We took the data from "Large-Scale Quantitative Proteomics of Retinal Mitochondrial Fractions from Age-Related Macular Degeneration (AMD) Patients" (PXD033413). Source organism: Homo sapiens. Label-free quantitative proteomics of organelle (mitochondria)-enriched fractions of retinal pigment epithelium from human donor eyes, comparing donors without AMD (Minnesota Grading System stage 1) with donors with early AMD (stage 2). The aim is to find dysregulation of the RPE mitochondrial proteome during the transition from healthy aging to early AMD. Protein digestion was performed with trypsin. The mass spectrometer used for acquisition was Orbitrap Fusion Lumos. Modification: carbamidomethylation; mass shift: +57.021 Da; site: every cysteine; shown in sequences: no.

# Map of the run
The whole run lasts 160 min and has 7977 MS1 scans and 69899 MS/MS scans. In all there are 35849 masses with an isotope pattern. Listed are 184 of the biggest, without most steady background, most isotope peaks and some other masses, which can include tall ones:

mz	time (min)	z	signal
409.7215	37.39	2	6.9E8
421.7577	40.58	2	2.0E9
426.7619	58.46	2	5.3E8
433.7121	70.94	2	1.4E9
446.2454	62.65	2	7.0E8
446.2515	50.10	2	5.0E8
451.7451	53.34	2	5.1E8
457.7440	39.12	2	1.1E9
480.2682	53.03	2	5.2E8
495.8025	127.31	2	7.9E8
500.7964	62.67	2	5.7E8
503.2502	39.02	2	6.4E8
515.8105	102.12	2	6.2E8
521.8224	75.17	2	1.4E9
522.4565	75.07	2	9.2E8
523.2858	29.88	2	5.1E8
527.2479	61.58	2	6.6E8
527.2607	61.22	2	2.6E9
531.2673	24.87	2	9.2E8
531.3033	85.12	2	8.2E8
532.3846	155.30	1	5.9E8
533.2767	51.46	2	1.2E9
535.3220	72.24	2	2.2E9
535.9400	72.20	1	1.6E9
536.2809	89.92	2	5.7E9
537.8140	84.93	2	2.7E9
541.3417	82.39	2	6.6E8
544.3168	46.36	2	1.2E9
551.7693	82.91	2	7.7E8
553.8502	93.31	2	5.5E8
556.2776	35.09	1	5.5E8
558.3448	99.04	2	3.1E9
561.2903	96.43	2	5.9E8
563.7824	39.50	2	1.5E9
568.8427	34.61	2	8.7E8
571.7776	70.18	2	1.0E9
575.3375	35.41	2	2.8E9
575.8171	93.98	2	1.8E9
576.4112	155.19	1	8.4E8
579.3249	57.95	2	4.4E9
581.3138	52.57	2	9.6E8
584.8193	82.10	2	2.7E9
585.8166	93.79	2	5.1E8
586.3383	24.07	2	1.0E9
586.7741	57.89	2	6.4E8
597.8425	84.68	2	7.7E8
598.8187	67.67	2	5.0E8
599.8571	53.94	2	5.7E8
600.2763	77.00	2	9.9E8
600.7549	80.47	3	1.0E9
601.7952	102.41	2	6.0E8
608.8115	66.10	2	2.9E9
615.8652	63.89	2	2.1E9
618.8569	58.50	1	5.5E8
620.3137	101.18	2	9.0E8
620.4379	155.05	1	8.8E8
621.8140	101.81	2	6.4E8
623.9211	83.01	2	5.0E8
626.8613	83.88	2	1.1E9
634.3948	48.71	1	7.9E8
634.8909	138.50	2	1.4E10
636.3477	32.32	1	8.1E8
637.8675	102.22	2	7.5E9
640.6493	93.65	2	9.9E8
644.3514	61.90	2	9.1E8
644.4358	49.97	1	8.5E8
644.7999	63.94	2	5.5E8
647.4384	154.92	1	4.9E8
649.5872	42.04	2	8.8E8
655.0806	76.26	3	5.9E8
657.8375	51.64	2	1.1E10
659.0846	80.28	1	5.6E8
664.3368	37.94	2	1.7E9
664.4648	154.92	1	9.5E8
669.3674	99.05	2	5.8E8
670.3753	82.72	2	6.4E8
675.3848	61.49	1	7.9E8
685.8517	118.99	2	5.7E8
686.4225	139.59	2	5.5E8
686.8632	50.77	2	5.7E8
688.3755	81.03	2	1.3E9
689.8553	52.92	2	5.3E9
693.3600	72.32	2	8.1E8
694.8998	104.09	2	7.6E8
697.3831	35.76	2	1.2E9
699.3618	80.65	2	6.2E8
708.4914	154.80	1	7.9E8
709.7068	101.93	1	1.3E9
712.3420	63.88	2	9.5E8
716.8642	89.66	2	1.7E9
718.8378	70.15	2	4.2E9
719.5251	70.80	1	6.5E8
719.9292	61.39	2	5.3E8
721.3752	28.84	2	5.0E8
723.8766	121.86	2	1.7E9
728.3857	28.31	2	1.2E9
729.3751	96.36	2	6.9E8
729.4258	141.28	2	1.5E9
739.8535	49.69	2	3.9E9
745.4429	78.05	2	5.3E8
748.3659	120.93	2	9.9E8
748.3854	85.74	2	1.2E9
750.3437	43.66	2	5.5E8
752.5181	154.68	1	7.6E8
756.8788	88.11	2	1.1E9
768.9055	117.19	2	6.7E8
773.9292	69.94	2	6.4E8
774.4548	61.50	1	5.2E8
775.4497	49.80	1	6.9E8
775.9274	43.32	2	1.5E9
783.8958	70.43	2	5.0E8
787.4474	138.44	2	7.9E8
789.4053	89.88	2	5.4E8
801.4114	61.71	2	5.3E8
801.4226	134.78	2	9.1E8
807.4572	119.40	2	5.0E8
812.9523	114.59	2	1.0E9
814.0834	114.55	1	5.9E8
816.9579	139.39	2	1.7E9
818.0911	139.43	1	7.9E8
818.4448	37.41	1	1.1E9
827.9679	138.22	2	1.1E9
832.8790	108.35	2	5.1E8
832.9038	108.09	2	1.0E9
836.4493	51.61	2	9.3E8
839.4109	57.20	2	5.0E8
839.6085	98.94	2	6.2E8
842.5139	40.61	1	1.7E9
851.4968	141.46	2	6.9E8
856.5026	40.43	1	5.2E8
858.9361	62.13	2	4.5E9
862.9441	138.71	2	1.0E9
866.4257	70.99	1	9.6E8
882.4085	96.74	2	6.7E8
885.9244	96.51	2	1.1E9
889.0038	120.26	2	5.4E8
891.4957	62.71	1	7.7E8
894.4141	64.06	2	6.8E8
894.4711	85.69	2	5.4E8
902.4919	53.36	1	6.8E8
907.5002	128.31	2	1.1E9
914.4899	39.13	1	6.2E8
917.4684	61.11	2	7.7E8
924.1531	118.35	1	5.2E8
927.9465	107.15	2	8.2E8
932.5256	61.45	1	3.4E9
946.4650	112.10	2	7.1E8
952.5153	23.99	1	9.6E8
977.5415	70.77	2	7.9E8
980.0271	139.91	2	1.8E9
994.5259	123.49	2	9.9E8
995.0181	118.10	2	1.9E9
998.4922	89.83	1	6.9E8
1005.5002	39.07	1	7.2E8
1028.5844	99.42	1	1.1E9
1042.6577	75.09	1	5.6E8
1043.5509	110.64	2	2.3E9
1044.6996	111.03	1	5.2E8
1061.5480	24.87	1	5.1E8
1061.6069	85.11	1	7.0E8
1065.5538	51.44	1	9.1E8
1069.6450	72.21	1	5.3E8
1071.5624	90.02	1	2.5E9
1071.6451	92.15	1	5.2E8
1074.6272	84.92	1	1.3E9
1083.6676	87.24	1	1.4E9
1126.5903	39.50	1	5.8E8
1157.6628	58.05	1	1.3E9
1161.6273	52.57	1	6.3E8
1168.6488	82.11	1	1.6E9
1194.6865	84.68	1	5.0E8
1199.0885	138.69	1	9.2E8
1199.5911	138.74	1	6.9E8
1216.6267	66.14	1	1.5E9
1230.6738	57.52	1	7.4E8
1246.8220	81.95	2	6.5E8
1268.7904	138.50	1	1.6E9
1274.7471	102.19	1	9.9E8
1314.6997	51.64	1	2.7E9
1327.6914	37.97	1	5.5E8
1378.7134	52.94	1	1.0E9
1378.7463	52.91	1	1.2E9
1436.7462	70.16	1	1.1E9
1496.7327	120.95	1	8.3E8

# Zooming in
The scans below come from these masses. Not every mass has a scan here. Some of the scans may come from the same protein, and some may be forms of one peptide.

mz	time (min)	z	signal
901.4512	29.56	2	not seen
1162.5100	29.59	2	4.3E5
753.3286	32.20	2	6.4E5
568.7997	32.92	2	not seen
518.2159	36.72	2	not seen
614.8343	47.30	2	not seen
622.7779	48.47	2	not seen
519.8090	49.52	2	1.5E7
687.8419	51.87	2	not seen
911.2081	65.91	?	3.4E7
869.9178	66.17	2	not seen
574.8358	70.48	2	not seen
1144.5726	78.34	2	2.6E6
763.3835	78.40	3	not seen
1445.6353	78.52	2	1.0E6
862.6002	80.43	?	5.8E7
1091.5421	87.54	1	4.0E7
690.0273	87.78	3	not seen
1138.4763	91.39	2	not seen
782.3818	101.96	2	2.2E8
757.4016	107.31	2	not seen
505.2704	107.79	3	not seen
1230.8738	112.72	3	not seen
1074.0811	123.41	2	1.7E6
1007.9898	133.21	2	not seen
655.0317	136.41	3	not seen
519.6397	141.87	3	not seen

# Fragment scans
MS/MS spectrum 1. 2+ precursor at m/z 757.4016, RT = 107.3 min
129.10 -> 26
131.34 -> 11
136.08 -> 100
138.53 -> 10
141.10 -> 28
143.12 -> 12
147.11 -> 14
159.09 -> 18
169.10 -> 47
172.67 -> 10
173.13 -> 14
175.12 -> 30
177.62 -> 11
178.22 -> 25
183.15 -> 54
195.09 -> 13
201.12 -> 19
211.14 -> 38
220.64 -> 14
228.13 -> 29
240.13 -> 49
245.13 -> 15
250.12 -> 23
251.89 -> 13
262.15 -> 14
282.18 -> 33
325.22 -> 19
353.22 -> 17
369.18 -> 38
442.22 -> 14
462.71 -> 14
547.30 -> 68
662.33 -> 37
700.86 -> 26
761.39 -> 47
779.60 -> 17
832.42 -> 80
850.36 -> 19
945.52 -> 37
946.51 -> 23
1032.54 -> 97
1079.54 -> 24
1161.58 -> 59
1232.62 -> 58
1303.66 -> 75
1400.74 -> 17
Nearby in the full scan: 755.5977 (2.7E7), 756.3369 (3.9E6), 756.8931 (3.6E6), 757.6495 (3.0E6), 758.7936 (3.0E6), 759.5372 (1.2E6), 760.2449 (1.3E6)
Peaks accounted for:
| m/z | ion |
|---|---|
| 1032.54 | y9+ |
| 832.42 | y7+ |
| 1303.66 | y12+ |
| 547.30 | y4+ |
| 1161.58 | y10+ |
| 1232.62 | y11+ |
| 183.15 | a2+ |
| 240.13 | int PAA |
| 169.10 | int PA |
| 761.39 | y6+ |
| 369.18 | int PAAE |
| 211.14 | b2+ |
| 945.52 | y8+ |
| 662.33 | y5+ |
| 282.18 | b3+ |
| 175.12 | y1+ |
| 141.10 | int PA-CO |
| 700.86 | y13++ |
| 201.12 | int SL |
| 325.22 | a4+ |
| 159.09 | immonium W |
| 353.22 | b4+ |
| 245.13 | y2-NH3+ |
| 262.15 | y2+ |
| 173.13 | int SL-CO |
Leading candidate: LPAAESLAVDWVSR
Match probability: 0.99
From: Low-density lipoprotein receptor-related protein 2 (LRP2, P98164)

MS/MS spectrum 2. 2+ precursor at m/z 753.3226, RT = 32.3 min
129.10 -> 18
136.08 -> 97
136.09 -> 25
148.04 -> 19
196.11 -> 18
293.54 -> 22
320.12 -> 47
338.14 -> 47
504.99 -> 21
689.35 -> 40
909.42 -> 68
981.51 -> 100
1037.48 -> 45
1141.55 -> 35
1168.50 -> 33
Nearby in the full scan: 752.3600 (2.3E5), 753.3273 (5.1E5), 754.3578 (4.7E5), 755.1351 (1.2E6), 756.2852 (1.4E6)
Peaks accounted for:
| m/z | ion |
|---|---|
| 136.08 | immonium Y |
| 909.42 | y9+ |
| 320.12 | b3-H2O+ |
| 338.14 | b3+ |
| 1037.48 | y10+ |
| 689.35 | y7-H2O+ |
| 1168.50 | y11+ |
| 129.10 | y1-H2O+ |
Leading candidate: SSYMQDSAIDSSSK
Match probability: 0.60
From: Tyrosine-protein phosphatase non-receptor type 13 (PTPN13, Q12923), if the peptide is right

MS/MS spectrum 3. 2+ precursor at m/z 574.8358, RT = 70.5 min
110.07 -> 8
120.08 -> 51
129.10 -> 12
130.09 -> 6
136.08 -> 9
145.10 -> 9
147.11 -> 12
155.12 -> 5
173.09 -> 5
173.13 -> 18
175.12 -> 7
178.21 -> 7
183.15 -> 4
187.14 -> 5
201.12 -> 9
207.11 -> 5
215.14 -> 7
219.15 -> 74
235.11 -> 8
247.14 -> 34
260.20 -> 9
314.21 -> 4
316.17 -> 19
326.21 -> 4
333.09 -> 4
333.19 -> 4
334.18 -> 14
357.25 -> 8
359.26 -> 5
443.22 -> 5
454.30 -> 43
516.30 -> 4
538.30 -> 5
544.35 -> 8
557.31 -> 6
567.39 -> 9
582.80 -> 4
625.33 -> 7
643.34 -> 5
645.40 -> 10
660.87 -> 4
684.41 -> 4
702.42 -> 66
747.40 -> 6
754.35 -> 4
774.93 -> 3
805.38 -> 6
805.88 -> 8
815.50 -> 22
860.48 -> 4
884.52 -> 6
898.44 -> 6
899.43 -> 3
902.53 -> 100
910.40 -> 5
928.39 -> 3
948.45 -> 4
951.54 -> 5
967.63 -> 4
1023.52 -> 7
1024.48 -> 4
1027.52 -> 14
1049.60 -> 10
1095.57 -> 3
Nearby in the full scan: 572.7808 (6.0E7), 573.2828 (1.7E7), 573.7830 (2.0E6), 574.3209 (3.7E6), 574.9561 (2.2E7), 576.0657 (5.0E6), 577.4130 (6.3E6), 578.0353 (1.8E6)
Peaks accounted for:
| m/z | ion |
|---|---|
| 902.53 | y9+ |
| 219.15 | a2+ |
| 702.42 | y7+ |
| 120.08 | immonium F |
| 247.14 | b2+ |
| 815.50 | y8+ |
| 316.17 | b3-H2O+ |
| 173.13 | int SL-CO |
| 334.18 | b3+ |
| 147.11 | y1+ |
| 129.10 | y1-H2O+ |
| 1049.60 | y10+ |
| 645.40 | y6+ |
| 201.12 | int SL |
| 260.20 | y2+ |
| 235.11 | int FS |
| 544.35 | y5+ |
| 884.52 | y9-H2O+ |
| 130.09 | y1-NH3+ |
| 359.26 | y3+ |
| 207.11 | int FS-CO |
| 516.30 | y10-H2O++ |
| 684.41 | y7-H2O+ |
Leading candidate: VFSLGTGQVIK
Match probability: 0.99
From: Peptidyl-prolyl cis-trans isomerase FKBP2 (FKBP2, P26885)

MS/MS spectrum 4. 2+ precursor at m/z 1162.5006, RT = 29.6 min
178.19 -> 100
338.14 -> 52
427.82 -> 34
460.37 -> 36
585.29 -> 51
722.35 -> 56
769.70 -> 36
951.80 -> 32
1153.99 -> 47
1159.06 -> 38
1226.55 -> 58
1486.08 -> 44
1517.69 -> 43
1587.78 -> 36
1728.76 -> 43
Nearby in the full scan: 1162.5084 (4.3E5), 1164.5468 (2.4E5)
Peaks accounted for:
| m/z | ion |
|---|---|
| 1226.55 | y10+ |
| 722.35 | y5+ |
| 338.14 | b3+ |
| 585.29 | y4+ |
| 1153.99 | p-NH3++ |
Leading candidate: SSYMQDSAIDSSSKDHHWSR
Match probability: 0.60
From: Tyrosine-protein phosphatase non-receptor type 13 (PTPN13, Q12923), if the peptide is right

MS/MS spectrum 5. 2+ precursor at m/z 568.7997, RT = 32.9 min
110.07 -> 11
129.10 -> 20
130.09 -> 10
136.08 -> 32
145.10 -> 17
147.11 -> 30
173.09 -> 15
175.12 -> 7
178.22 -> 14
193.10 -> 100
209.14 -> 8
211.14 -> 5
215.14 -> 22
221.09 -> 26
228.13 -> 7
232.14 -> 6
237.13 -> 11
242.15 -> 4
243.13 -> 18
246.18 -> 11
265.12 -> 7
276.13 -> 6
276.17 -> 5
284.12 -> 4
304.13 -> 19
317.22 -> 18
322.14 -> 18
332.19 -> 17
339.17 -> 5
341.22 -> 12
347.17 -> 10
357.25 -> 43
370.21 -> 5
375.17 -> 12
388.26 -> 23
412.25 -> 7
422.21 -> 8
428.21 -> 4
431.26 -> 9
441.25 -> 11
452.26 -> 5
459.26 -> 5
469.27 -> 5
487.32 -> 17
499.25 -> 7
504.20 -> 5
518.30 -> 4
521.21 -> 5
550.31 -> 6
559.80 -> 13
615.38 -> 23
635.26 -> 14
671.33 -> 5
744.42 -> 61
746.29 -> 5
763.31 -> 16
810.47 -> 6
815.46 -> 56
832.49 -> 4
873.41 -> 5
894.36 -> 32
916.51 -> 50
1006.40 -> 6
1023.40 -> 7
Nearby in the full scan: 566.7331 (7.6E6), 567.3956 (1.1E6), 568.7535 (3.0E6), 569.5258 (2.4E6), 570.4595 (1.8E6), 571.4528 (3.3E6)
Peaks accounted for:
| m/z | ion |
|---|---|
| 193.10 | a2+ |
| 744.42 | y7+ |
| 815.46 | y8+ |
| 916.51 | y9+ |
| 136.08 | immonium Y |
| 147.11 | y1+ |
| 221.09 | b2+ |
| 615.38 | y6+ |
| 388.26 | y4+ |
| 129.10 | y1-H2O+ |
| 304.13 | b3-H2O+ |
| 317.22 | y3+ |
| 322.14 | b3+ |
| 145.10 | int TA-CO |
| 487.32 | y5+ |
| 173.09 | int TA |
| 559.80 | p-H2O++ |
| 375.17 | b4-H2O+ |
| 341.22 | int VAAV |
| 246.18 | y2+ |
| 130.09 | y1-NH3+ |
| 228.13 | int QV |
| 265.12 | int YT |
| 873.41 | b9-H2O+ |
| 370.21 | int QVAA |
| 428.21 | int AEQV |
| 242.15 | int VAA |
Leading candidate: GYTAEQVAAVK
Match probability: 0.99
From: DnaJ homolog subfamily B member 12 (DNAJB12, Q9NXW2)

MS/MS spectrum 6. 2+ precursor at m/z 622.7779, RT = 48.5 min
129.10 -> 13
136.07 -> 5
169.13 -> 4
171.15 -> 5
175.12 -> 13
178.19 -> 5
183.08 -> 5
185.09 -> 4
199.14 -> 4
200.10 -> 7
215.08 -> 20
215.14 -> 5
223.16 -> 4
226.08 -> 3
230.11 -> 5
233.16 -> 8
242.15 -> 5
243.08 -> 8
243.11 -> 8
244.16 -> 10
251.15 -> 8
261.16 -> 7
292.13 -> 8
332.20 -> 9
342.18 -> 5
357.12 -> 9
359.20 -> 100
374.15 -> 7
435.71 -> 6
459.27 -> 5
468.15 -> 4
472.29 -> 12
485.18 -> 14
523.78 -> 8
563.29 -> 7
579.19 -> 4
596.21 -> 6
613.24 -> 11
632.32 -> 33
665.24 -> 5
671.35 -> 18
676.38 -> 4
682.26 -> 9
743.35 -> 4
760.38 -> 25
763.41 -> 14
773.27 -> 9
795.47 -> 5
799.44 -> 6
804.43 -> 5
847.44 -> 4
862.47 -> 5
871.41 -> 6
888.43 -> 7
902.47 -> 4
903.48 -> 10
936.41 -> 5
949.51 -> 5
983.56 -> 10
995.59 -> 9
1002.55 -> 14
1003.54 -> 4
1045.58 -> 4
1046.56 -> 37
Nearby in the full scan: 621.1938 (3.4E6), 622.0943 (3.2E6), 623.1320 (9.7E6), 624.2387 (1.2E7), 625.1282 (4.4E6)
Peaks accounted for:
| m/z | ion |
|---|---|
| 359.20 | y3+ |
| 632.32 | y5+ |
| 760.38 | y6+ |
| 485.18 | b4+ |
| 175.12 | y1+ |
| 472.29 | y4+ |
| 613.24 | b5+ |
| 357.12 | b3+ |
| 773.27 | b6+ |
| 888.43 | y7+ |
| 596.21 | b5-NH3+ |
| 871.41 | y7-NH3+ |
| 435.71 | y7-H2O++ |
| 342.18 | y3-NH3+ |
| 185.09 | int PS |
| 743.35 | y6-NH3+ |
| 468.15 | b4-NH3+ |
| 226.08 | int N[Ammonia-loss]Q |
Leading candidate: CVN[Ammonia-loss]QQCIPSR
Match probability: 0.55
Also possible: CVNQ[Ammonia-loss]QCIPSR 0.10
Same sequence; the site is what is uncertain.
From: Low-density lipoprotein receptor-related protein 2 (LRP2, P98164), if the peptide is right

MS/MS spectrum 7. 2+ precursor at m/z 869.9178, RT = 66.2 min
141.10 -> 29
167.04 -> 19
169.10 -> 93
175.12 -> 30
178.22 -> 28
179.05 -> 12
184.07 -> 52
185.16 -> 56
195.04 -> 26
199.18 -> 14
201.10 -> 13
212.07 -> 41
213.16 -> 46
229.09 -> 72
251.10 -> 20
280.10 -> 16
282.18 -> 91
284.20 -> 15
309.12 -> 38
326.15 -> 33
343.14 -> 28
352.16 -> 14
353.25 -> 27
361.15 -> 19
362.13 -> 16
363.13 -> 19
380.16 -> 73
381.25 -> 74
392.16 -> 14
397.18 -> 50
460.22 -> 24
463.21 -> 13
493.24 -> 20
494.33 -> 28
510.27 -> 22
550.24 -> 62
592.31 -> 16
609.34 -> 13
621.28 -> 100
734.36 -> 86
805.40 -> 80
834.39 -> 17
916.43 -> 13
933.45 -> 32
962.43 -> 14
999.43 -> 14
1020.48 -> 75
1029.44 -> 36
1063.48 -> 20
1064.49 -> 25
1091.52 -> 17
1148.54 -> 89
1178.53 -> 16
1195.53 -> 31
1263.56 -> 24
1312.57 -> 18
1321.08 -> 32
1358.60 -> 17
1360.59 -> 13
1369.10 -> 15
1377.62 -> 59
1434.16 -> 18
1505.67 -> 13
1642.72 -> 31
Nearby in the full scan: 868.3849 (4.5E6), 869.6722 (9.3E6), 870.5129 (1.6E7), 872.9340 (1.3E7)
Peaks accounted for: nothing assigned
Leading candidate: no reliable match
Several fragments fit a peptide of similar m/z: NNPAIVIIGNNGQIHYDHQNDGASQALASCQR (4+, m/z 869.67): y1+ 175.12, b2+ 229.09, b3+ 326.15, b4+ 397.18, y3+ 463.21, b5+ 510.27, y4+ 550.24, b6+ 609.34, y5+ 621.28, y6+ 734.36, y7+ 805.40, y8+ 933.45, y9+ 1020.48, y10+ 1091.52, y11+ 1148.54, y13+ 1377.62, y14+ 1505.67

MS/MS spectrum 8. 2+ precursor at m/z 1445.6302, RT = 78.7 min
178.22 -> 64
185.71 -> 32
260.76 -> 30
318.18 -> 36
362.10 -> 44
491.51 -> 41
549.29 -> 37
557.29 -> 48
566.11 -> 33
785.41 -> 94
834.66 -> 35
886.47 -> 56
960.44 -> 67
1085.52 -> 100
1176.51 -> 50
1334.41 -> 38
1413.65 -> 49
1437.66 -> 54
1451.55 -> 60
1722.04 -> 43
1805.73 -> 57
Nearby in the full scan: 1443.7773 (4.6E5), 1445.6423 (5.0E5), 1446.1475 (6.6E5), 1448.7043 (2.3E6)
Peaks accounted for:
| m/z | ion |
|---|---|
| 1085.52 | y9+ |
| 960.44 | b8+ |
| 1451.55 | b12+ |
| 1805.73 | b16+ |
| 1176.51 | b10+ |
| 549.29 | y5+ |
Leading candidate: LSEERTEDTDCDGSPLPEYFTEATK
Match probability: 0.60
From: Tyrosine-protein phosphatase non-receptor type 13 (PTPN13, Q12923), if the peptide is right

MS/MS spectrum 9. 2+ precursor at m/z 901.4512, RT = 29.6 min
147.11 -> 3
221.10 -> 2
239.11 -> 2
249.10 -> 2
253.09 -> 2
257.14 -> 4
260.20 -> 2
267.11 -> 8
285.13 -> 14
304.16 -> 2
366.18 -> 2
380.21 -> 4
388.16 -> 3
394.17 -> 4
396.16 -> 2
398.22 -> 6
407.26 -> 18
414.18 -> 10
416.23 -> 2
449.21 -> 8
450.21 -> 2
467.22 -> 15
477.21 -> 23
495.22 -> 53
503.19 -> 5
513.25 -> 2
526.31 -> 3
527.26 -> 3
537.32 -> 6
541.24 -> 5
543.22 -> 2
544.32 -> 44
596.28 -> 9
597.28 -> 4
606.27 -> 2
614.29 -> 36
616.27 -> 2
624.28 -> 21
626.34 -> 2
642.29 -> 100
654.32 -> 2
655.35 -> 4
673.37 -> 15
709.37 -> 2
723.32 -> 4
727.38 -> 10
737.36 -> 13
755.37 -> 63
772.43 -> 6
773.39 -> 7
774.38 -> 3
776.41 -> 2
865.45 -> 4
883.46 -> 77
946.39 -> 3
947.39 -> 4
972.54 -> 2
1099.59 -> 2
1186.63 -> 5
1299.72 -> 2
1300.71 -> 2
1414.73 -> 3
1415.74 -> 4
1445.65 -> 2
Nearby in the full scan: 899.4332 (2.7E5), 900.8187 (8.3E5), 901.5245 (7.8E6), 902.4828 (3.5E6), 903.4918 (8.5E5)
Peaks accounted for:
| m/z | ion |
|---|---|
| 883.46 | y7-NH3+ |
| 495.22 | b9++ |
| 624.28 | b11-H2O++ |
| 537.32 | y4+ |
| 503.19 | b4+ |
| 1186.63 | y10+ |
| 1415.74 | y12+ M+1 |
| 1414.73 | y12+ |
| 147.11 | y1+ |
| 388.16 | b3+ |
| 776.41 | y13++ |
| 616.27 | b5+ |
| 1299.72 | y11+ |
| 1099.59 | y9+ |
| 366.18 | int HDL |
Leading candidate: SYHDLSQASLYPHRK
Match probability: 0.99
From: Tyrosine-protein phosphatase non-receptor type 13 (PTPN13, Q12923)

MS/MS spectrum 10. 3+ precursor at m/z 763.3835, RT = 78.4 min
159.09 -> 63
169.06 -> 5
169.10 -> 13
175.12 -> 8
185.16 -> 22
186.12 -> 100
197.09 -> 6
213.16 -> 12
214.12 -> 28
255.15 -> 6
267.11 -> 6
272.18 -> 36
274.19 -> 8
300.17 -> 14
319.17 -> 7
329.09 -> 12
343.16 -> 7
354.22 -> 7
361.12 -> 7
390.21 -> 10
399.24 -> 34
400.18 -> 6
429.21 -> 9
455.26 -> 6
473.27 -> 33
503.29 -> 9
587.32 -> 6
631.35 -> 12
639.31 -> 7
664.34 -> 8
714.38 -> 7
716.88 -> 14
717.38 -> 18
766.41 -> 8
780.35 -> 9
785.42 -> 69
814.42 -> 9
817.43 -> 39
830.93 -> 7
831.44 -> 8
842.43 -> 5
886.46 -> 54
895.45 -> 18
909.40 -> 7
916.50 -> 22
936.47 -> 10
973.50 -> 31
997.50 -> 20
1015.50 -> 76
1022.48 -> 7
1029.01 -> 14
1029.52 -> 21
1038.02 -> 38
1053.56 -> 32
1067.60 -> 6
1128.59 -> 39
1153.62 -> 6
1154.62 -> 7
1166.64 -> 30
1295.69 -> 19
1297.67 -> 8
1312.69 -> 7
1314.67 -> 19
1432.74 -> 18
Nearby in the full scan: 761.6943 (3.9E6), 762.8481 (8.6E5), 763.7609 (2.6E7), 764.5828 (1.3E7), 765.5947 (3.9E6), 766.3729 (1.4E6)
Peaks accounted for:
| m/z | ion |
|---|---|
| 186.12 | a2+ |
| 159.09 | immonium W |
| 817.43 | y7+ |
| 1038.02 | y18++ |
| 1053.56 | y9+ |
| 973.50 | y17++ |
| 1166.64 | y10+ |
| 214.12 | b2+ |
| 916.50 | y8+ |
| 1029.52 | y18-H2O++ M+1 |
| 1295.69 | y11+ |
| 1432.74 | y12+ |
| 717.38 | y12++ M+1 |
| 895.45 | y15++ |
| 716.88 | y12++ |
| 1029.01 | y18-H2O++ |
| 631.35 | y6+ |
| 936.47 | y16-NH3++ |
| 390.21 | y4+ |
| 503.29 | y5+ |
| 831.44 | y14++ M+1 |
| 766.41 | y13++ |
| 175.12 | y1+ |
| 830.93 | y14++ |
| 343.16 | b3+ |
| 319.17 | y3+ |
| 197.09 | b2-NH3+ |
| 400.18 | b4+ |
| 267.11 | int HE |
Leading candidate: NVEGVEEVHELHVWQLAGSR
Match probability: 0.99
From: Proton-coupled zinc antiporter SLC30A1 (SLC30A1, Q9Y6M5)
Likely co-fragmented peptide: LVWIETPTNPTQK (2+, m/z 763.91): b2+ 213.16, b3+ 399.24, y4+ 473.27, y5+ 587.32, y7+ 785.42, y8+ 886.46, y9+ 1015.50, y10+ 1128.59, y11+ 1314.67

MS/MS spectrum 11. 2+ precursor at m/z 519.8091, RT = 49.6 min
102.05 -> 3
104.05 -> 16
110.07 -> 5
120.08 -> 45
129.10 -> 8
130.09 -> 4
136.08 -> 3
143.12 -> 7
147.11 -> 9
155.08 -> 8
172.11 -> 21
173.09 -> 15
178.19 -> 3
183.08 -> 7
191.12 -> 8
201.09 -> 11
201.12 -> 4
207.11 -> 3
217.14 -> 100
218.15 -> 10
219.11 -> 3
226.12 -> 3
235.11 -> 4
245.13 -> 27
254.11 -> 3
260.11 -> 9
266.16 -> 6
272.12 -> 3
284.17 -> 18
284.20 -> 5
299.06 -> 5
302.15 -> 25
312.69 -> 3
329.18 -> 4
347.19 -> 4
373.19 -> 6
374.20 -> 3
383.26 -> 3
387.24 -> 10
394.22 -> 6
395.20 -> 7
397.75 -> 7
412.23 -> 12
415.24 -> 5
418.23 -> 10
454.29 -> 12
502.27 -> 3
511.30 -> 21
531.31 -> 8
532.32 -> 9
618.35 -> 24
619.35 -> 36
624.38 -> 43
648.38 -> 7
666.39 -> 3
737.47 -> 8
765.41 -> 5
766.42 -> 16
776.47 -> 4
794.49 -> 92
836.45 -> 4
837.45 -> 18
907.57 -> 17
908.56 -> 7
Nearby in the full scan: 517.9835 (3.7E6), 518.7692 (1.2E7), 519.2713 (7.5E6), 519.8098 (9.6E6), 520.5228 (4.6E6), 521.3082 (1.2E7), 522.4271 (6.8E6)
Peaks accounted for:
| m/z | ion |
|---|---|
| 217.14 | a2+ |
| 794.49 | y7+ |
| 624.38 | y5+ |
| 245.13 | b2+ |
| 302.15 | b3+ |
| 511.30 | y4+ |
| 284.17 | y2+ |
| 907.57 | y8+ |
| 104.05 | immonium M |
| 454.29 | y8++ |
| 412.23 | y3+ |
| 387.24 | a4+ |
| 147.11 | y1+ |
| 129.10 | y1-H2O+ |
| 737.47 | y6+ |
| 397.75 | y7++ |
| 395.20 | y3-NH3+ |
| 266.16 | y2-H2O+ |
| 394.22 | y3-H2O+ |
| 110.07 | immonium H |
| 284.20 | int LGI |
| 415.24 | b4+ |
| 130.09 | y1-NH3+ |
| 383.26 | int GILV |
| 312.69 | y5++ |
Leading candidate: MLGILVQHK
Match probability: 0.99
From: D-glutamate cyclase, mitochondrial (DGLUCY, Q7Z3D6)
Likely co-fragmented peptide: EAAFSLAEAK (2+, m/z 518.77): b2+ 201.09, b3+ 272.12, y3+ 347.19, y4+ 418.23, y5+ 531.31, y6+ 618.35, y7+ 765.41, y8+ 836.45

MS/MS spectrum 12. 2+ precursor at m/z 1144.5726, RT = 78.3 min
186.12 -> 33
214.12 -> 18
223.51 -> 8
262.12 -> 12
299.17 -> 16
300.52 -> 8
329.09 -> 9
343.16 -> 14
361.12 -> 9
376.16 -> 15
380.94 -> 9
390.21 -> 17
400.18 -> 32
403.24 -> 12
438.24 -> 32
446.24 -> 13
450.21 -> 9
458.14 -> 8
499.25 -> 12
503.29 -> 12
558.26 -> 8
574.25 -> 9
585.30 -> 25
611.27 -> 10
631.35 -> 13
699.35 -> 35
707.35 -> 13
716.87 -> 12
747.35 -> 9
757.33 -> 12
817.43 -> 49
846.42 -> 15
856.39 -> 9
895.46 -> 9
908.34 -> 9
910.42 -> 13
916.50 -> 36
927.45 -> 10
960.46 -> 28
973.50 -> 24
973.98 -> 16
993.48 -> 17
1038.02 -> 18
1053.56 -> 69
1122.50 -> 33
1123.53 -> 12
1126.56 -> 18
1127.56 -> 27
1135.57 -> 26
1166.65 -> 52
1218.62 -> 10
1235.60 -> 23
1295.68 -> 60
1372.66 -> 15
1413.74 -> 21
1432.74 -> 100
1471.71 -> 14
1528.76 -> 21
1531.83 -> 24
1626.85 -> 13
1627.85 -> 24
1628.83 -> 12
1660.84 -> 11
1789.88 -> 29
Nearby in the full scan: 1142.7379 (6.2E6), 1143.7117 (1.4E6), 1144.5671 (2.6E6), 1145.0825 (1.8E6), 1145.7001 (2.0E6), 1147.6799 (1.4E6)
The same neutral mass as scan 10, in a different charge state and at about the same time. Recurring here: that scan's y9+, y10+, y11+, y12+, y12++, y15++, y17++ and y18++.
Peaks accounted for:
| m/z | ion |
|---|---|
| 1432.74 | y12+ |
| 1053.56 | y9+ |
| 1295.68 | y11+ |
| 1166.65 | y10+ |
| 817.43 | y7+ |
| 916.50 | y8+ |
| 186.12 | a2+ |
| 1122.50 | b10+ |
| 400.18 | b4+ |
| 1789.88 | y15+ |
| 1135.57 | p-H2O++ |
| 1531.83 | y13+ |
| 973.50 | y17++ |
| 1235.60 | b11+ |
| 1038.02 | y18++ |
| 214.12 | b2+ |
| 993.48 | b9+ |
| 390.21 | y4+ |
| 1372.66 | b12+ |
| 343.16 | b3+ |
| 1471.71 | b13+ |
| 631.35 | y6+ |
| 499.25 | b5+ |
| 716.87 | y12++ |
| 757.33 | b7+ |
| 503.29 | y5+ |
| 1660.84 | y14+ |
| 611.27 | b6-NH3+ |
| 856.39 | b8+ |
| 895.46 | y15++ |
Leading candidate: NVEGVEEVHELHVWQLAGSR
Match probability: 0.99
From: Proton-coupled zinc antiporter SLC30A1 (SLC30A1, Q9Y6M5)

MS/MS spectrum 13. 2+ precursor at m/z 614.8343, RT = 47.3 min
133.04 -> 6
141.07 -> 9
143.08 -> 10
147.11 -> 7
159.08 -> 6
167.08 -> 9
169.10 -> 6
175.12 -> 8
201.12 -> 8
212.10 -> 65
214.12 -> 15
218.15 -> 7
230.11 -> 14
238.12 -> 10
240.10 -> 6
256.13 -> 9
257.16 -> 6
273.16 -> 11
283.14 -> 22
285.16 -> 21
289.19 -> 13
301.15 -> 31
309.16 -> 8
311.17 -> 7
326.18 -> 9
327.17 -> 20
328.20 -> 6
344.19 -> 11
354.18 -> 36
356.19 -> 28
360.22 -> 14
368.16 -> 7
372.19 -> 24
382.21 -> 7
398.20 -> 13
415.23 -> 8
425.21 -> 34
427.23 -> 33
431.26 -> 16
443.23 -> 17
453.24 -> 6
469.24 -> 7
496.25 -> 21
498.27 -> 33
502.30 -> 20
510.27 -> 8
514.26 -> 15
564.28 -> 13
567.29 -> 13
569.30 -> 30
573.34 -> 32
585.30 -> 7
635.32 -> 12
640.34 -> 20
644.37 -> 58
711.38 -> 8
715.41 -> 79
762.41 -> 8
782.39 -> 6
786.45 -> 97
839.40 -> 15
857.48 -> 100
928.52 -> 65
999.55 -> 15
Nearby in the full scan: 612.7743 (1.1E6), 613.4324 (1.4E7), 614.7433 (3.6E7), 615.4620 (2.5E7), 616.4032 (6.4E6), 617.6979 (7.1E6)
Peaks accounted for:
| m/z | ion |
|---|---|
| 857.48 | y9+ |
| 786.45 | y8+ |
| 715.41 | y7+ |
| 212.10 | b3-H2O+ |
| 928.52 | y10+ |
| 354.18 | b5-H2O+ |
| 425.21 | b6-H2O+ |
| 301.15 | b4+ |
| 372.19 | b5+ |
| 283.14 | b4-H2O+ |
| 496.25 | b7-H2O+ |
| 285.16 | int AAAA |
| 327.17 | int APSA |
| 443.23 | b6+ |
| 214.12 | int AAA |
| 514.26 | b7+ |
| 999.55 | y11+ |
| 230.11 | b3+ |
| 344.19 | a5+ |
| 273.16 | a4+ |
| 143.08 | b2+ |
| 238.12 | int APS-H2O |
| 256.13 | int APS |
| 141.07 | int AS-H2O |
| 415.23 | a6+ |
| 175.12 | y1+ |
| 585.30 | y6-NH3+ |
| 159.08 | int AS |
| 169.10 | int AP |
Leading candidate: AASAAAALAPSATR
Match probability: 0.90
Also possible: AASAAAAALPSATR 0.05
These differ by one swap of neighbours.
From: Centromere protein V (CENPV, Q7Z7K6)

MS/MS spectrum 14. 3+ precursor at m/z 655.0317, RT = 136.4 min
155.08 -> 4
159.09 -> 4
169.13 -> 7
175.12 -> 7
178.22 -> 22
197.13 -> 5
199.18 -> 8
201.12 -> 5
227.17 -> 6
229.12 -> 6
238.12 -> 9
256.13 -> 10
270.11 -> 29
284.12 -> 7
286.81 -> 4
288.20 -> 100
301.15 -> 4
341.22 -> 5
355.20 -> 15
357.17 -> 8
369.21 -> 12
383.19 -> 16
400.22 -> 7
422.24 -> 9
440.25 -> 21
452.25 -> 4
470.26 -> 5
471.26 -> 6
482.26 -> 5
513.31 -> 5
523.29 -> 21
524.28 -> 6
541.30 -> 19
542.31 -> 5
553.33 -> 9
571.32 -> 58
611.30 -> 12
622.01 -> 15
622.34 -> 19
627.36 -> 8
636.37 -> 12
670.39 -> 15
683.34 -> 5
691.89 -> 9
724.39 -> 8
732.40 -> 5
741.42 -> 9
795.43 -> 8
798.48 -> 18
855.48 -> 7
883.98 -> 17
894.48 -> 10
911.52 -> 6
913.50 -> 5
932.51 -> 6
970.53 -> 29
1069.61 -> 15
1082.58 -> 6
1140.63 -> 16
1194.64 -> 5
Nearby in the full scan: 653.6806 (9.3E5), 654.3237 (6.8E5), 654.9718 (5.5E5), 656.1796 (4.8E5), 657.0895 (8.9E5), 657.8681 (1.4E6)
Peaks accounted for:
| m/z | ion |
|---|---|
| 288.20 | y2+ |
| 571.32 | y5+ |
| 270.11 | int PGD |
| 970.53 | y9+ |
| 440.25 | int DKVP |
| 622.34 | y18+++ M+1 |
| 798.48 | y7+ |
| 883.98 | y17++ |
| 383.19 | int PGDI |
| 1140.63 | y11+ |
| 622.01 | y18+++ |
| 1069.61 | y10+ |
| 670.39 | y6+ |
| 611.30 | int PGDIVE |
| 894.48 | b9+ |
| 741.42 | y14++ |
| 691.89 | y13++ |
| 627.36 | y12++ |
| 400.22 | int VGDK |
| 855.48 | y16++ |
| 169.13 | a2+ |
| 175.12 | y1+ |
| 284.12 | int PAD |
| 229.12 | int DI |
| 932.51 | y18++ |
| 201.12 | int DI-CO |
| 913.50 | y8+ |
| 341.22 | int IAVG |
| 482.26 | b5+ |
| 197.13 | b2+ |
| 155.08 | int PG |
| 301.15 | int GDK |
Leading candidate: VPGDIVEIAVGDKVPADIR
Match probability: 0.99
From: Sarcoplasmic/endoplasmic reticulum calcium ATPase 2 (ATP2A2, P16615)

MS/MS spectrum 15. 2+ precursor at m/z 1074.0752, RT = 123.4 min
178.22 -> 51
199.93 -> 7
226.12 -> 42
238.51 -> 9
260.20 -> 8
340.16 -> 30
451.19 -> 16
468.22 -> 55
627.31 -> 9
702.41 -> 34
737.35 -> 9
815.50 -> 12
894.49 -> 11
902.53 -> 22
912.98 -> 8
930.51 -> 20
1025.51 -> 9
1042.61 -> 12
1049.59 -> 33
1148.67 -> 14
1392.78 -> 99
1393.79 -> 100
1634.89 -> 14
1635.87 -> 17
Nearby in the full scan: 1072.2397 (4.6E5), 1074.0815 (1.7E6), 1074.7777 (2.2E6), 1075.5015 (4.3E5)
Relative to scan 3, the neutral mass is about 998.48 Da heavier. Recurring here: that scan's y2+, y7+, y8+, y9+ and y10+.
Peaks accounted for:
| m/z | ion |
|---|---|
| 1393.79 | y13+ M+1 |
| 1392.78 | y13+ |
| 468.22 | int PQNQ |
| 226.12 | int PQ |
| 702.41 | y7+ |
| 1049.59 | y10+ |
| 340.16 | int PQN |
| 902.53 | y9+ |
| 930.51 | y17++ |
| 1634.89 | y15+ |
| 1148.67 | y11+ |
| 815.50 | y8+ |
| 737.35 | b7-H2O+ |
| 627.31 | b6+ |
| 260.20 | y2+ |
Leading candidate: SSLPQNQPFVFSLGTGQVIK
Match probability: 0.99
From: Peptidyl-prolyl cis-trans isomerase FKBP2 (FKBP2, P26885)

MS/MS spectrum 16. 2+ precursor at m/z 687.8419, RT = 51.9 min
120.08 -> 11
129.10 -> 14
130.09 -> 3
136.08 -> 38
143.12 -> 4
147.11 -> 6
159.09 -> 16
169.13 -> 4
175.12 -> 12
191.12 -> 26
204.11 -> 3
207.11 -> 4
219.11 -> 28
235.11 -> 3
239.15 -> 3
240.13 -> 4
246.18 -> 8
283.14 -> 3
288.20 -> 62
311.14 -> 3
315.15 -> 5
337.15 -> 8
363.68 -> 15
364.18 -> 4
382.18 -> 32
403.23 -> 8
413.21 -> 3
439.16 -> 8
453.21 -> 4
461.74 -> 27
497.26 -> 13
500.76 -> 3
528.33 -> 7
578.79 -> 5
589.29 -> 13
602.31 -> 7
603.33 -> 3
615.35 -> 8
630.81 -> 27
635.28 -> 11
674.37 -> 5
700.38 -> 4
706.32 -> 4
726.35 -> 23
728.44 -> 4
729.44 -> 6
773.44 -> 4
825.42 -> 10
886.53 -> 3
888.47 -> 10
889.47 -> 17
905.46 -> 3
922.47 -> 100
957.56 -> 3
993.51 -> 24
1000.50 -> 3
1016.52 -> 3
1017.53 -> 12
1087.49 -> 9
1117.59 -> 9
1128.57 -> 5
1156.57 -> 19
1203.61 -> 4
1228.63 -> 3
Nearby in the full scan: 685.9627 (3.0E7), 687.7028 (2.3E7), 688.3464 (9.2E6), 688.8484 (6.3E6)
Peaks accounted for:
| m/z | ion |
|---|---|
| 922.47 | y8+ |
| 288.20 | y2+ |
| 136.08 | immonium Y |
| 382.18 | b3+ |
| 219.11 | b2+ |
| 461.74 | y8++ |
| 191.12 | a2+ |
| 993.51 | y9+ |
| 726.35 | y6+ |
| 1156.57 | y10+ |
| 363.68 | y6++ |
| 589.29 | y5+ |
| 497.26 | y9++ |
| 175.12 | y1+ |
| 635.28 | int PVHADD |
| 120.08 | immonium F |
| 825.42 | y7+ |
| 1087.49 | b10+ |
| 439.16 | int HADD |
| 403.23 | y3+ |
| 578.79 | y10++ |
| 453.21 | b4+ |
| 207.11 | int YA-CO |
| 311.14 | int FY |
| 235.11 | int YA |
| 413.21 | y7++ |
| 283.14 | int FY-CO |
Leading candidate: AFYAPVHADDLR
Match probability: 0.99
From: Solute carrier family 12 member 2 (SLC12A2, P55011)
Likely co-fragmented peptide: GIWQCLSPQKR (2+, m/z 686.86): y4+ 528.33, y5+ 615.35, y6+ 728.44, y7+ 888.47

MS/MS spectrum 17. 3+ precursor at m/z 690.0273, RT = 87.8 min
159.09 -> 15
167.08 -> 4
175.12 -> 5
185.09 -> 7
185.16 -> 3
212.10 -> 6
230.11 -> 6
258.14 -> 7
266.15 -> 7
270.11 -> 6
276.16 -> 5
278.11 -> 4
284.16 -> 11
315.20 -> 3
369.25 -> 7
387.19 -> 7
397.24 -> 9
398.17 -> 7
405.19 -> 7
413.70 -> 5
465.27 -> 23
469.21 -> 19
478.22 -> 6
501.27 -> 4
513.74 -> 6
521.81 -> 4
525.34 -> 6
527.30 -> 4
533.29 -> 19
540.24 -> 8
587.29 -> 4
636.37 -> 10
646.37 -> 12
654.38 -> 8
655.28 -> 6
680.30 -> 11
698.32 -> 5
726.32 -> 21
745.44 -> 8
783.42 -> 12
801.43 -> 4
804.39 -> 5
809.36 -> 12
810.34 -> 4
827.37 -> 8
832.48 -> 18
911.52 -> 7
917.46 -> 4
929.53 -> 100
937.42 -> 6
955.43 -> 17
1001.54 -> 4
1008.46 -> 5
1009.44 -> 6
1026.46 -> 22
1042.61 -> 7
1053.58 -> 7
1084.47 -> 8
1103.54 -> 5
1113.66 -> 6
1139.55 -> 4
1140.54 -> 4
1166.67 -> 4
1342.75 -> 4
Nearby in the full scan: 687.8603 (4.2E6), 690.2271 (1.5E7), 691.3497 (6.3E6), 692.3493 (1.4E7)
Peaks accounted for:
| m/z | ion |
|---|---|
| 929.53 | y8+ |
| 465.27 | y8++ |
| 1026.46 | b10+ |
| 726.32 | b7+ |
| 469.21 | b5+ |
| 533.29 | y4+ |
| 832.48 | y7+ |
| 955.43 | b9+ |
| 159.09 | immonium W |
| 646.37 | y5+ |
| 809.36 | b8-H2O+ |
| 284.16 | int PSV |
| 397.24 | int LPSV |
| 654.38 | int PSVIKE |
| 745.44 | y6+ |
| 827.37 | b8+ |
| 540.24 | b6+ |
| 258.14 | y2-H2O+ |
| 911.52 | y8-H2O+ |
| 398.17 | int PGDQ |
| 1042.61 | y9+ |
| 266.15 | int PSV-H2O |
| 387.19 | y3-H2O+ |
| 185.09 | int PS |
| 212.10 | int TQ-H2O |
| 655.28 | int PGDQAW |
| 230.11 | int TQ |
| 1009.44 | b10-NH3+ |
| 1113.66 | y10+ |
| 525.34 | int PSVIK |
| 937.42 | b9-H2O+ |
| 270.11 | int PGD |
| 1008.46 | b10-H2O+ |
| 276.16 | y2+ |
| 1342.75 | y12+ |
| 1139.55 | b11+ |
| 167.08 | int PS-H2O |
| 521.81 | y9++ |
| 810.34 | b8-NH3+ |
Leading candidate: APGDQAWTQALPSVIKEEK
Match probability: 0.95
From: D-glutamate cyclase, mitochondrial (DGLUCY, Q7Z3D6)

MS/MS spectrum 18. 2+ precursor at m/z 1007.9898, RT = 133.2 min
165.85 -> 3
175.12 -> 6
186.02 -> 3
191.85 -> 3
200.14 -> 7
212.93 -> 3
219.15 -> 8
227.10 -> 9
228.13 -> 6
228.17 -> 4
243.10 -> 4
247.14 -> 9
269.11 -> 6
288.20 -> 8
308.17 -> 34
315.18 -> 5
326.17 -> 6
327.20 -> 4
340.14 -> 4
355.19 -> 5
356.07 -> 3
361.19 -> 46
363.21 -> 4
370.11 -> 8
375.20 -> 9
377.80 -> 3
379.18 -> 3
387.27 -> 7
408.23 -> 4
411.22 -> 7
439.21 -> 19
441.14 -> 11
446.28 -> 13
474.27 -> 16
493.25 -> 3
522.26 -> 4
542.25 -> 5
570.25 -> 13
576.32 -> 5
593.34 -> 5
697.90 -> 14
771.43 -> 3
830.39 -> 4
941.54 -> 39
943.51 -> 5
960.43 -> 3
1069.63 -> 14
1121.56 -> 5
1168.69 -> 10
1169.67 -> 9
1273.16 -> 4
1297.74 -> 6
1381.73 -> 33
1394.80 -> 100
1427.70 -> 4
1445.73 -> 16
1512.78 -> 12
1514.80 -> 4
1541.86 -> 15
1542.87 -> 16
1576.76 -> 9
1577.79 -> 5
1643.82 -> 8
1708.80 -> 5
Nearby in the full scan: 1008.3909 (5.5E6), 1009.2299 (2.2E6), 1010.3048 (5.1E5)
Peaks accounted for:
| m/z | ion |
|---|---|
| 308.17 | b3+ |
| 1381.73 | y13-CH4SO+ |
| 439.21 | b4+ |
| 1445.73 | y13+ |
| 570.25 | b5+ |
| 1576.76 | y14+ |
| 1643.82 | y15-CH4SO+ |
| 411.22 | a4+ |
| 175.12 | y1+ |
| 542.25 | a5+ |
| 315.18 | y3-CH4SO+ |
| 1121.56 | b10+ |
| 1427.70 | y13-H2O+ |
| 379.18 | y3+ |
Leading candidate: VAHMMPDILLALTDDM[Oxidation]GR
Match probability: 0.90
From: Lecithin retinol acyltransferase (LRAT, O95237)

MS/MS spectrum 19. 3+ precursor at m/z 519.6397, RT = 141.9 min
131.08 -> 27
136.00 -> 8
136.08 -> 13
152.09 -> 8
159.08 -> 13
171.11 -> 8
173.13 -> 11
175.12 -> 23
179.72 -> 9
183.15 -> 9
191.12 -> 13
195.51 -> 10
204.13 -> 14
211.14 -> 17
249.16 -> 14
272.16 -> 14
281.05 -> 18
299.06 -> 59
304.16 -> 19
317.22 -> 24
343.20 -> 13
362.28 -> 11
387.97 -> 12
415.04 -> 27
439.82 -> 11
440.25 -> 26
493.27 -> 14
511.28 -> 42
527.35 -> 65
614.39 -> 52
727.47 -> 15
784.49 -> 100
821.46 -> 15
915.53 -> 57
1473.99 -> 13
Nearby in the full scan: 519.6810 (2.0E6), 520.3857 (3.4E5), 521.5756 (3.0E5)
Peaks accounted for:
| m/z | ion |
|---|---|
| 784.49 | y8+ |
| 527.35 | y5+ |
| 915.53 | y9+ |
| 614.39 | y6+ |
| 511.28 | b6-H2O+ |
| 131.08 | a2+ |
| 317.22 | y3+ |
| 211.14 | int PI |
| 727.47 | y7+ |
| 272.16 | b3+ |
| 204.13 | y2+ |
| 343.20 | b4+ |
| 159.08 | b2+ |
| 183.15 | int PI-CO |
| 171.11 | int GL |
Leading candidate: SALASVIMGLSPILGK
Match probability: 0.99
From: Serine/threonine-protein phosphatase 2A 65 kDa regulatory subunit A alpha isoform (PPP2R1A, P30153)

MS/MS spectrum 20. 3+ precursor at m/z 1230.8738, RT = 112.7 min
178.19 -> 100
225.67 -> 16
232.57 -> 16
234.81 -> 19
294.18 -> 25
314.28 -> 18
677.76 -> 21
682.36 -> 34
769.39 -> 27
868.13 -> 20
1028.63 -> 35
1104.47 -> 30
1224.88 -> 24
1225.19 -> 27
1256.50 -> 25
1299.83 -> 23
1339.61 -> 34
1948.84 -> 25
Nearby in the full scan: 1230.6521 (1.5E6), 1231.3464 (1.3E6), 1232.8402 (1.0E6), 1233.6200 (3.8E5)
Peaks accounted for:
| m/z | ion |
|---|---|
| 682.36 | y5+ |
| 1104.47 | y19++ |
| 769.39 | y6+ |
| 1256.50 | b10+ |
| 294.18 | y2+ |
| 1224.88 | p-NH3+++ |
Leading candidate: DTQDENYFKDILSDNSGREDSENTFSPYQFK as its M+1 isotope
Match probability: 0.55
From: Tyrosine-protein phosphatase non-receptor type 13 (PTPN13, Q12923), if the peptide is right

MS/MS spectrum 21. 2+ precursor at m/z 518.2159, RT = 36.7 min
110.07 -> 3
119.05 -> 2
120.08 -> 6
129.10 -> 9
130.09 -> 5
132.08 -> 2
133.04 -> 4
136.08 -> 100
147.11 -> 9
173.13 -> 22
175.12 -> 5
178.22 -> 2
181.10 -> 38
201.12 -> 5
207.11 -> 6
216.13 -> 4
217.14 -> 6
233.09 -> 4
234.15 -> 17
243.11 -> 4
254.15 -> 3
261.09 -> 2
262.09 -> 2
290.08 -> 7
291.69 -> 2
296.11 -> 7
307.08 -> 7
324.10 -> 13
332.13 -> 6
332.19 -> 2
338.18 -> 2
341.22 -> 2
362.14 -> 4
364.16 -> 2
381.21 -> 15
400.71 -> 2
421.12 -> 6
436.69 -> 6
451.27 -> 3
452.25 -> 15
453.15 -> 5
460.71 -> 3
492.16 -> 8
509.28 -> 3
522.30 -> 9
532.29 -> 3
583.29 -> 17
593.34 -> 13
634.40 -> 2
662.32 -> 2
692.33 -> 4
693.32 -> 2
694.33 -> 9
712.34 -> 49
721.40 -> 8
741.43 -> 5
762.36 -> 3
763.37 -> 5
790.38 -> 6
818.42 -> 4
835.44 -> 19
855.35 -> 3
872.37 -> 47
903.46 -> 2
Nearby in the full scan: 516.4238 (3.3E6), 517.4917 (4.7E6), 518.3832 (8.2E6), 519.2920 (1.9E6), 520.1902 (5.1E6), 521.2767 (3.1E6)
Peaks accounted for:
| m/z | ion |
|---|---|
| 136.08 | immonium Y |
| 712.34 | y6+ |
| 872.37 | y7+ |
| 234.15 | y2+ |
| 583.29 | y5+ |
| 381.21 | y3+ |
| 452.25 | y4+ |
| 324.10 | b2+ |
| 129.10 | y1-H2O+ |
| 147.11 | y1+ |
| 694.33 | y6-H2O+ |
| 492.16 | int CEMA |
| 290.08 | int CE |
| 296.11 | a2+ |
| 120.08 | immonium F |
| 436.69 | y7++ |
| 421.12 | int CEM |
| 332.13 | int EMA |
| 453.15 | b3+ |
| 130.09 | y1-NH3+ |
| 216.13 | y2-H2O+ |
| 133.04 | immonium C(cam) |
| 855.35 | y7-NH3+ |
| 262.09 | int CE-CO |
| 261.09 | int EM |
Leading candidate: YCEMAFSK
Match probability: 0.99
From: Low-density lipoprotein receptor-related protein 2 (LRP2, P98164)

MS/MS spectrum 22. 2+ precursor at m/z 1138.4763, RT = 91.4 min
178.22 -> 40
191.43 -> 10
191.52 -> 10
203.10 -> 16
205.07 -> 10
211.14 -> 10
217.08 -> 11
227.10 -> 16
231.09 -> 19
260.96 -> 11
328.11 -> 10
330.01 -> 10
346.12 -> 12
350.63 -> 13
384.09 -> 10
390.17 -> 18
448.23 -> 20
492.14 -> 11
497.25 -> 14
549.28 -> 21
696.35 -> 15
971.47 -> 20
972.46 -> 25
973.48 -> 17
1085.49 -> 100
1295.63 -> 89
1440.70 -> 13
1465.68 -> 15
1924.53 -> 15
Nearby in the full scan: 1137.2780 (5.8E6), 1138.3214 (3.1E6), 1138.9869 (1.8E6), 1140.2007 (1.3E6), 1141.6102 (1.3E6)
Peaks accounted for:
| m/z | ion |
|---|---|
| 1085.49 | y9+ |
| 1295.63 | y11+ |
| 549.28 | y5+ |
| 448.23 | y4+ |
| 231.09 | b2+ |
| 203.10 | a2+ |
| 227.10 | int PE |
| 696.35 | y6+ |
| 346.12 | b3+ |
| 217.08 | int DT |
| 328.11 | b3-H2O+ |
| 211.14 | int PL |
Leading candidate: TEDTDCDGSPLPEYFTEATK
Match probability: 0.90
From: Tyrosine-protein phosphatase non-receptor type 13 (PTPN13, Q12923)

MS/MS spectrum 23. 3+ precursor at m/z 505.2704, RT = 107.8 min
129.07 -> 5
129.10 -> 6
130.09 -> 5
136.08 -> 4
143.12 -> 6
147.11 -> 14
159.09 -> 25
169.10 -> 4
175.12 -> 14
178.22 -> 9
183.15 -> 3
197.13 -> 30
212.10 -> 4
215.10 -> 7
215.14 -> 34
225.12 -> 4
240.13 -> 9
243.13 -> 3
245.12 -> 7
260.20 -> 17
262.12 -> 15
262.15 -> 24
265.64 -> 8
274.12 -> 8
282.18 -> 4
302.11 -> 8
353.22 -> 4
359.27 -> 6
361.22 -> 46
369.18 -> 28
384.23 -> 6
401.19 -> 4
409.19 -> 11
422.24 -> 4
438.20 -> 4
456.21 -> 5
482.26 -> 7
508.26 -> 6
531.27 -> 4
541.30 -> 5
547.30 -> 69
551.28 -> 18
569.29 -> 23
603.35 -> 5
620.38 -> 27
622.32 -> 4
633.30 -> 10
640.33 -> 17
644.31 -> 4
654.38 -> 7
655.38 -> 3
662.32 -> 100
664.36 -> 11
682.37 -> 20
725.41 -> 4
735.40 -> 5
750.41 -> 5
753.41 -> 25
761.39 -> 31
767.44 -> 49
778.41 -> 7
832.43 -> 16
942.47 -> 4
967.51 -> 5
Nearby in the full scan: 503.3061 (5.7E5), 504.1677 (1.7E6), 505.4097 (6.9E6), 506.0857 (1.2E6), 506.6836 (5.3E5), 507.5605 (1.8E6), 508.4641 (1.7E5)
The same neutral mass as scan 1, in a different charge state and at about the same time. The peaks in common include scan 1's b3+, b4+, y1+, y2+, y4+, y5+, y6+ and y7+.
Peaks accounted for:
| m/z | ion |
|---|---|
| 662.32 | y5+ |
| 547.30 | y4+ |
| 361.22 | y3+ |
| 761.39 | y6+ |
| 369.18 | int PAAE |
| 159.09 | immonium W |
| 753.41 | b8+ |
| 262.15 | y2+ |
| 569.29 | b6+ |
| 682.37 | b7+ |
| 551.28 | b6-H2O+ |
| 832.43 | y7+ |
| 175.12 | y1+ |
| 240.13 | int PAA |
| 265.64 | y4-NH3++ |
| 302.11 | int DW |
| 274.12 | int DW-CO |
| 245.12 | y2-NH3+ |
| 215.10 | int VD |
| 654.38 | a7+ |
| 482.26 | b5+ |
| 508.26 | y9-NH3++ |
| 967.51 | b10+ |
| 456.21 | int PAAES |
| 541.30 | a6+ |
| 735.40 | b8-H2O+ |
| 644.31 | y5-H2O+ |
| 169.10 | int PA |
| 353.22 | b4+ |
| 282.18 | b3+ |
| 183.15 | a2+ |
Leading candidate: LPAAESLAVDWVSR
Match probability: 0.99
From: Low-density lipoprotein receptor-related protein 2 (LRP2, P98164)

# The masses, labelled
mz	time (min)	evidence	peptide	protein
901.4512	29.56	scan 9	SYHDLSQASLYPHRK	PTPN13
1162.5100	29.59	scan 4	SSYMQDSAIDSSSKDHHWSR (uncertain)	PTPN13, if the peptide is right
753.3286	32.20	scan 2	SSYMQDSAIDSSSK (uncertain)	PTPN13, if the peptide is right
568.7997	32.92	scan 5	GYTAEQVAAVK	DNAJB12
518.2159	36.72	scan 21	YCEMAFSK	LRP2
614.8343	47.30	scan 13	AASAAAALAPSATR	CENPV
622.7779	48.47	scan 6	CVN[Ammonia-loss]QQCIPSR (uncertain)	LRP2, if the peptide is right
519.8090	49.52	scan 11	MLGILVQHK	DGLUCY
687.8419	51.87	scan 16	AFYAPVHADDLR	SLC12A2
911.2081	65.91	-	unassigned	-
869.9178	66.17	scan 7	unassigned	-
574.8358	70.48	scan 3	VFSLGTGQVIK	FKBP2
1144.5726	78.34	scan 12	NVEGVEEVHELHVWQLAGSR	SLC30A1
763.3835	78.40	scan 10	NVEGVEEVHELHVWQLAGSR	SLC30A1
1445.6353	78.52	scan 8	LSEERTEDTDCDGSPLPEYFTEATK (uncertain)	PTPN13, if the peptide is right
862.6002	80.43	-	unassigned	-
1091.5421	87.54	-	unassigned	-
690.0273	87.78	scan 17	APGDQAWTQALPSVIKEEK	DGLUCY
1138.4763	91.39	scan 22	TEDTDCDGSPLPEYFTEATK	PTPN13
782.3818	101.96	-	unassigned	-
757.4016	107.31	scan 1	LPAAESLAVDWVSR	LRP2
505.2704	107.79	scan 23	LPAAESLAVDWVSR	LRP2
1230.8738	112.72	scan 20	DTQDENYFKDILSDNSGREDSENTFSPYQFK as its M+1 isotope (uncertain)	PTPN13, if the peptide is right
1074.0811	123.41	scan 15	SSLPQNQPFVFSLGTGQVIK	FKBP2
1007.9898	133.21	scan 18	VAHMMPDILLALTDDM[Oxidation]GR	LRAT
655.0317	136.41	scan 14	VPGDIVEIAVGDKVPADIR	ATP2A2
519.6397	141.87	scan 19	SALASVIMGLSPILGK	PPP2R1A

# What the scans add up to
- Scans 1, 21 and 23: 2 peptides of Low-density lipoprotein receptor-related protein 2 (LRP2, P98164). These scans cover residues 3269-3282 and 4409-4416 of its 4655 residues. Scan 6 may belong here too.
- Scans 3 and 15: 2 peptides of Peptidyl-prolyl cis-trans isomerase FKBP2 (FKBP2, P26885). These scans cover residues 68-87 of its 142 residues.
- Scans 9 and 22: 2 peptides of Tyrosine-protein phosphatase non-receptor type 13 (PTPN13, Q12923). These scans cover residues 969-983 and 2099-2118 of its 2485 residues. Scans 2, 4, 8 and 20 may belong here too.
- Scans 11 and 17: 2 peptides of D-glutamate cyclase, mitochondrial (DGLUCY, Q7Z3D6). These scans cover residues 552-579 of its 616 residues.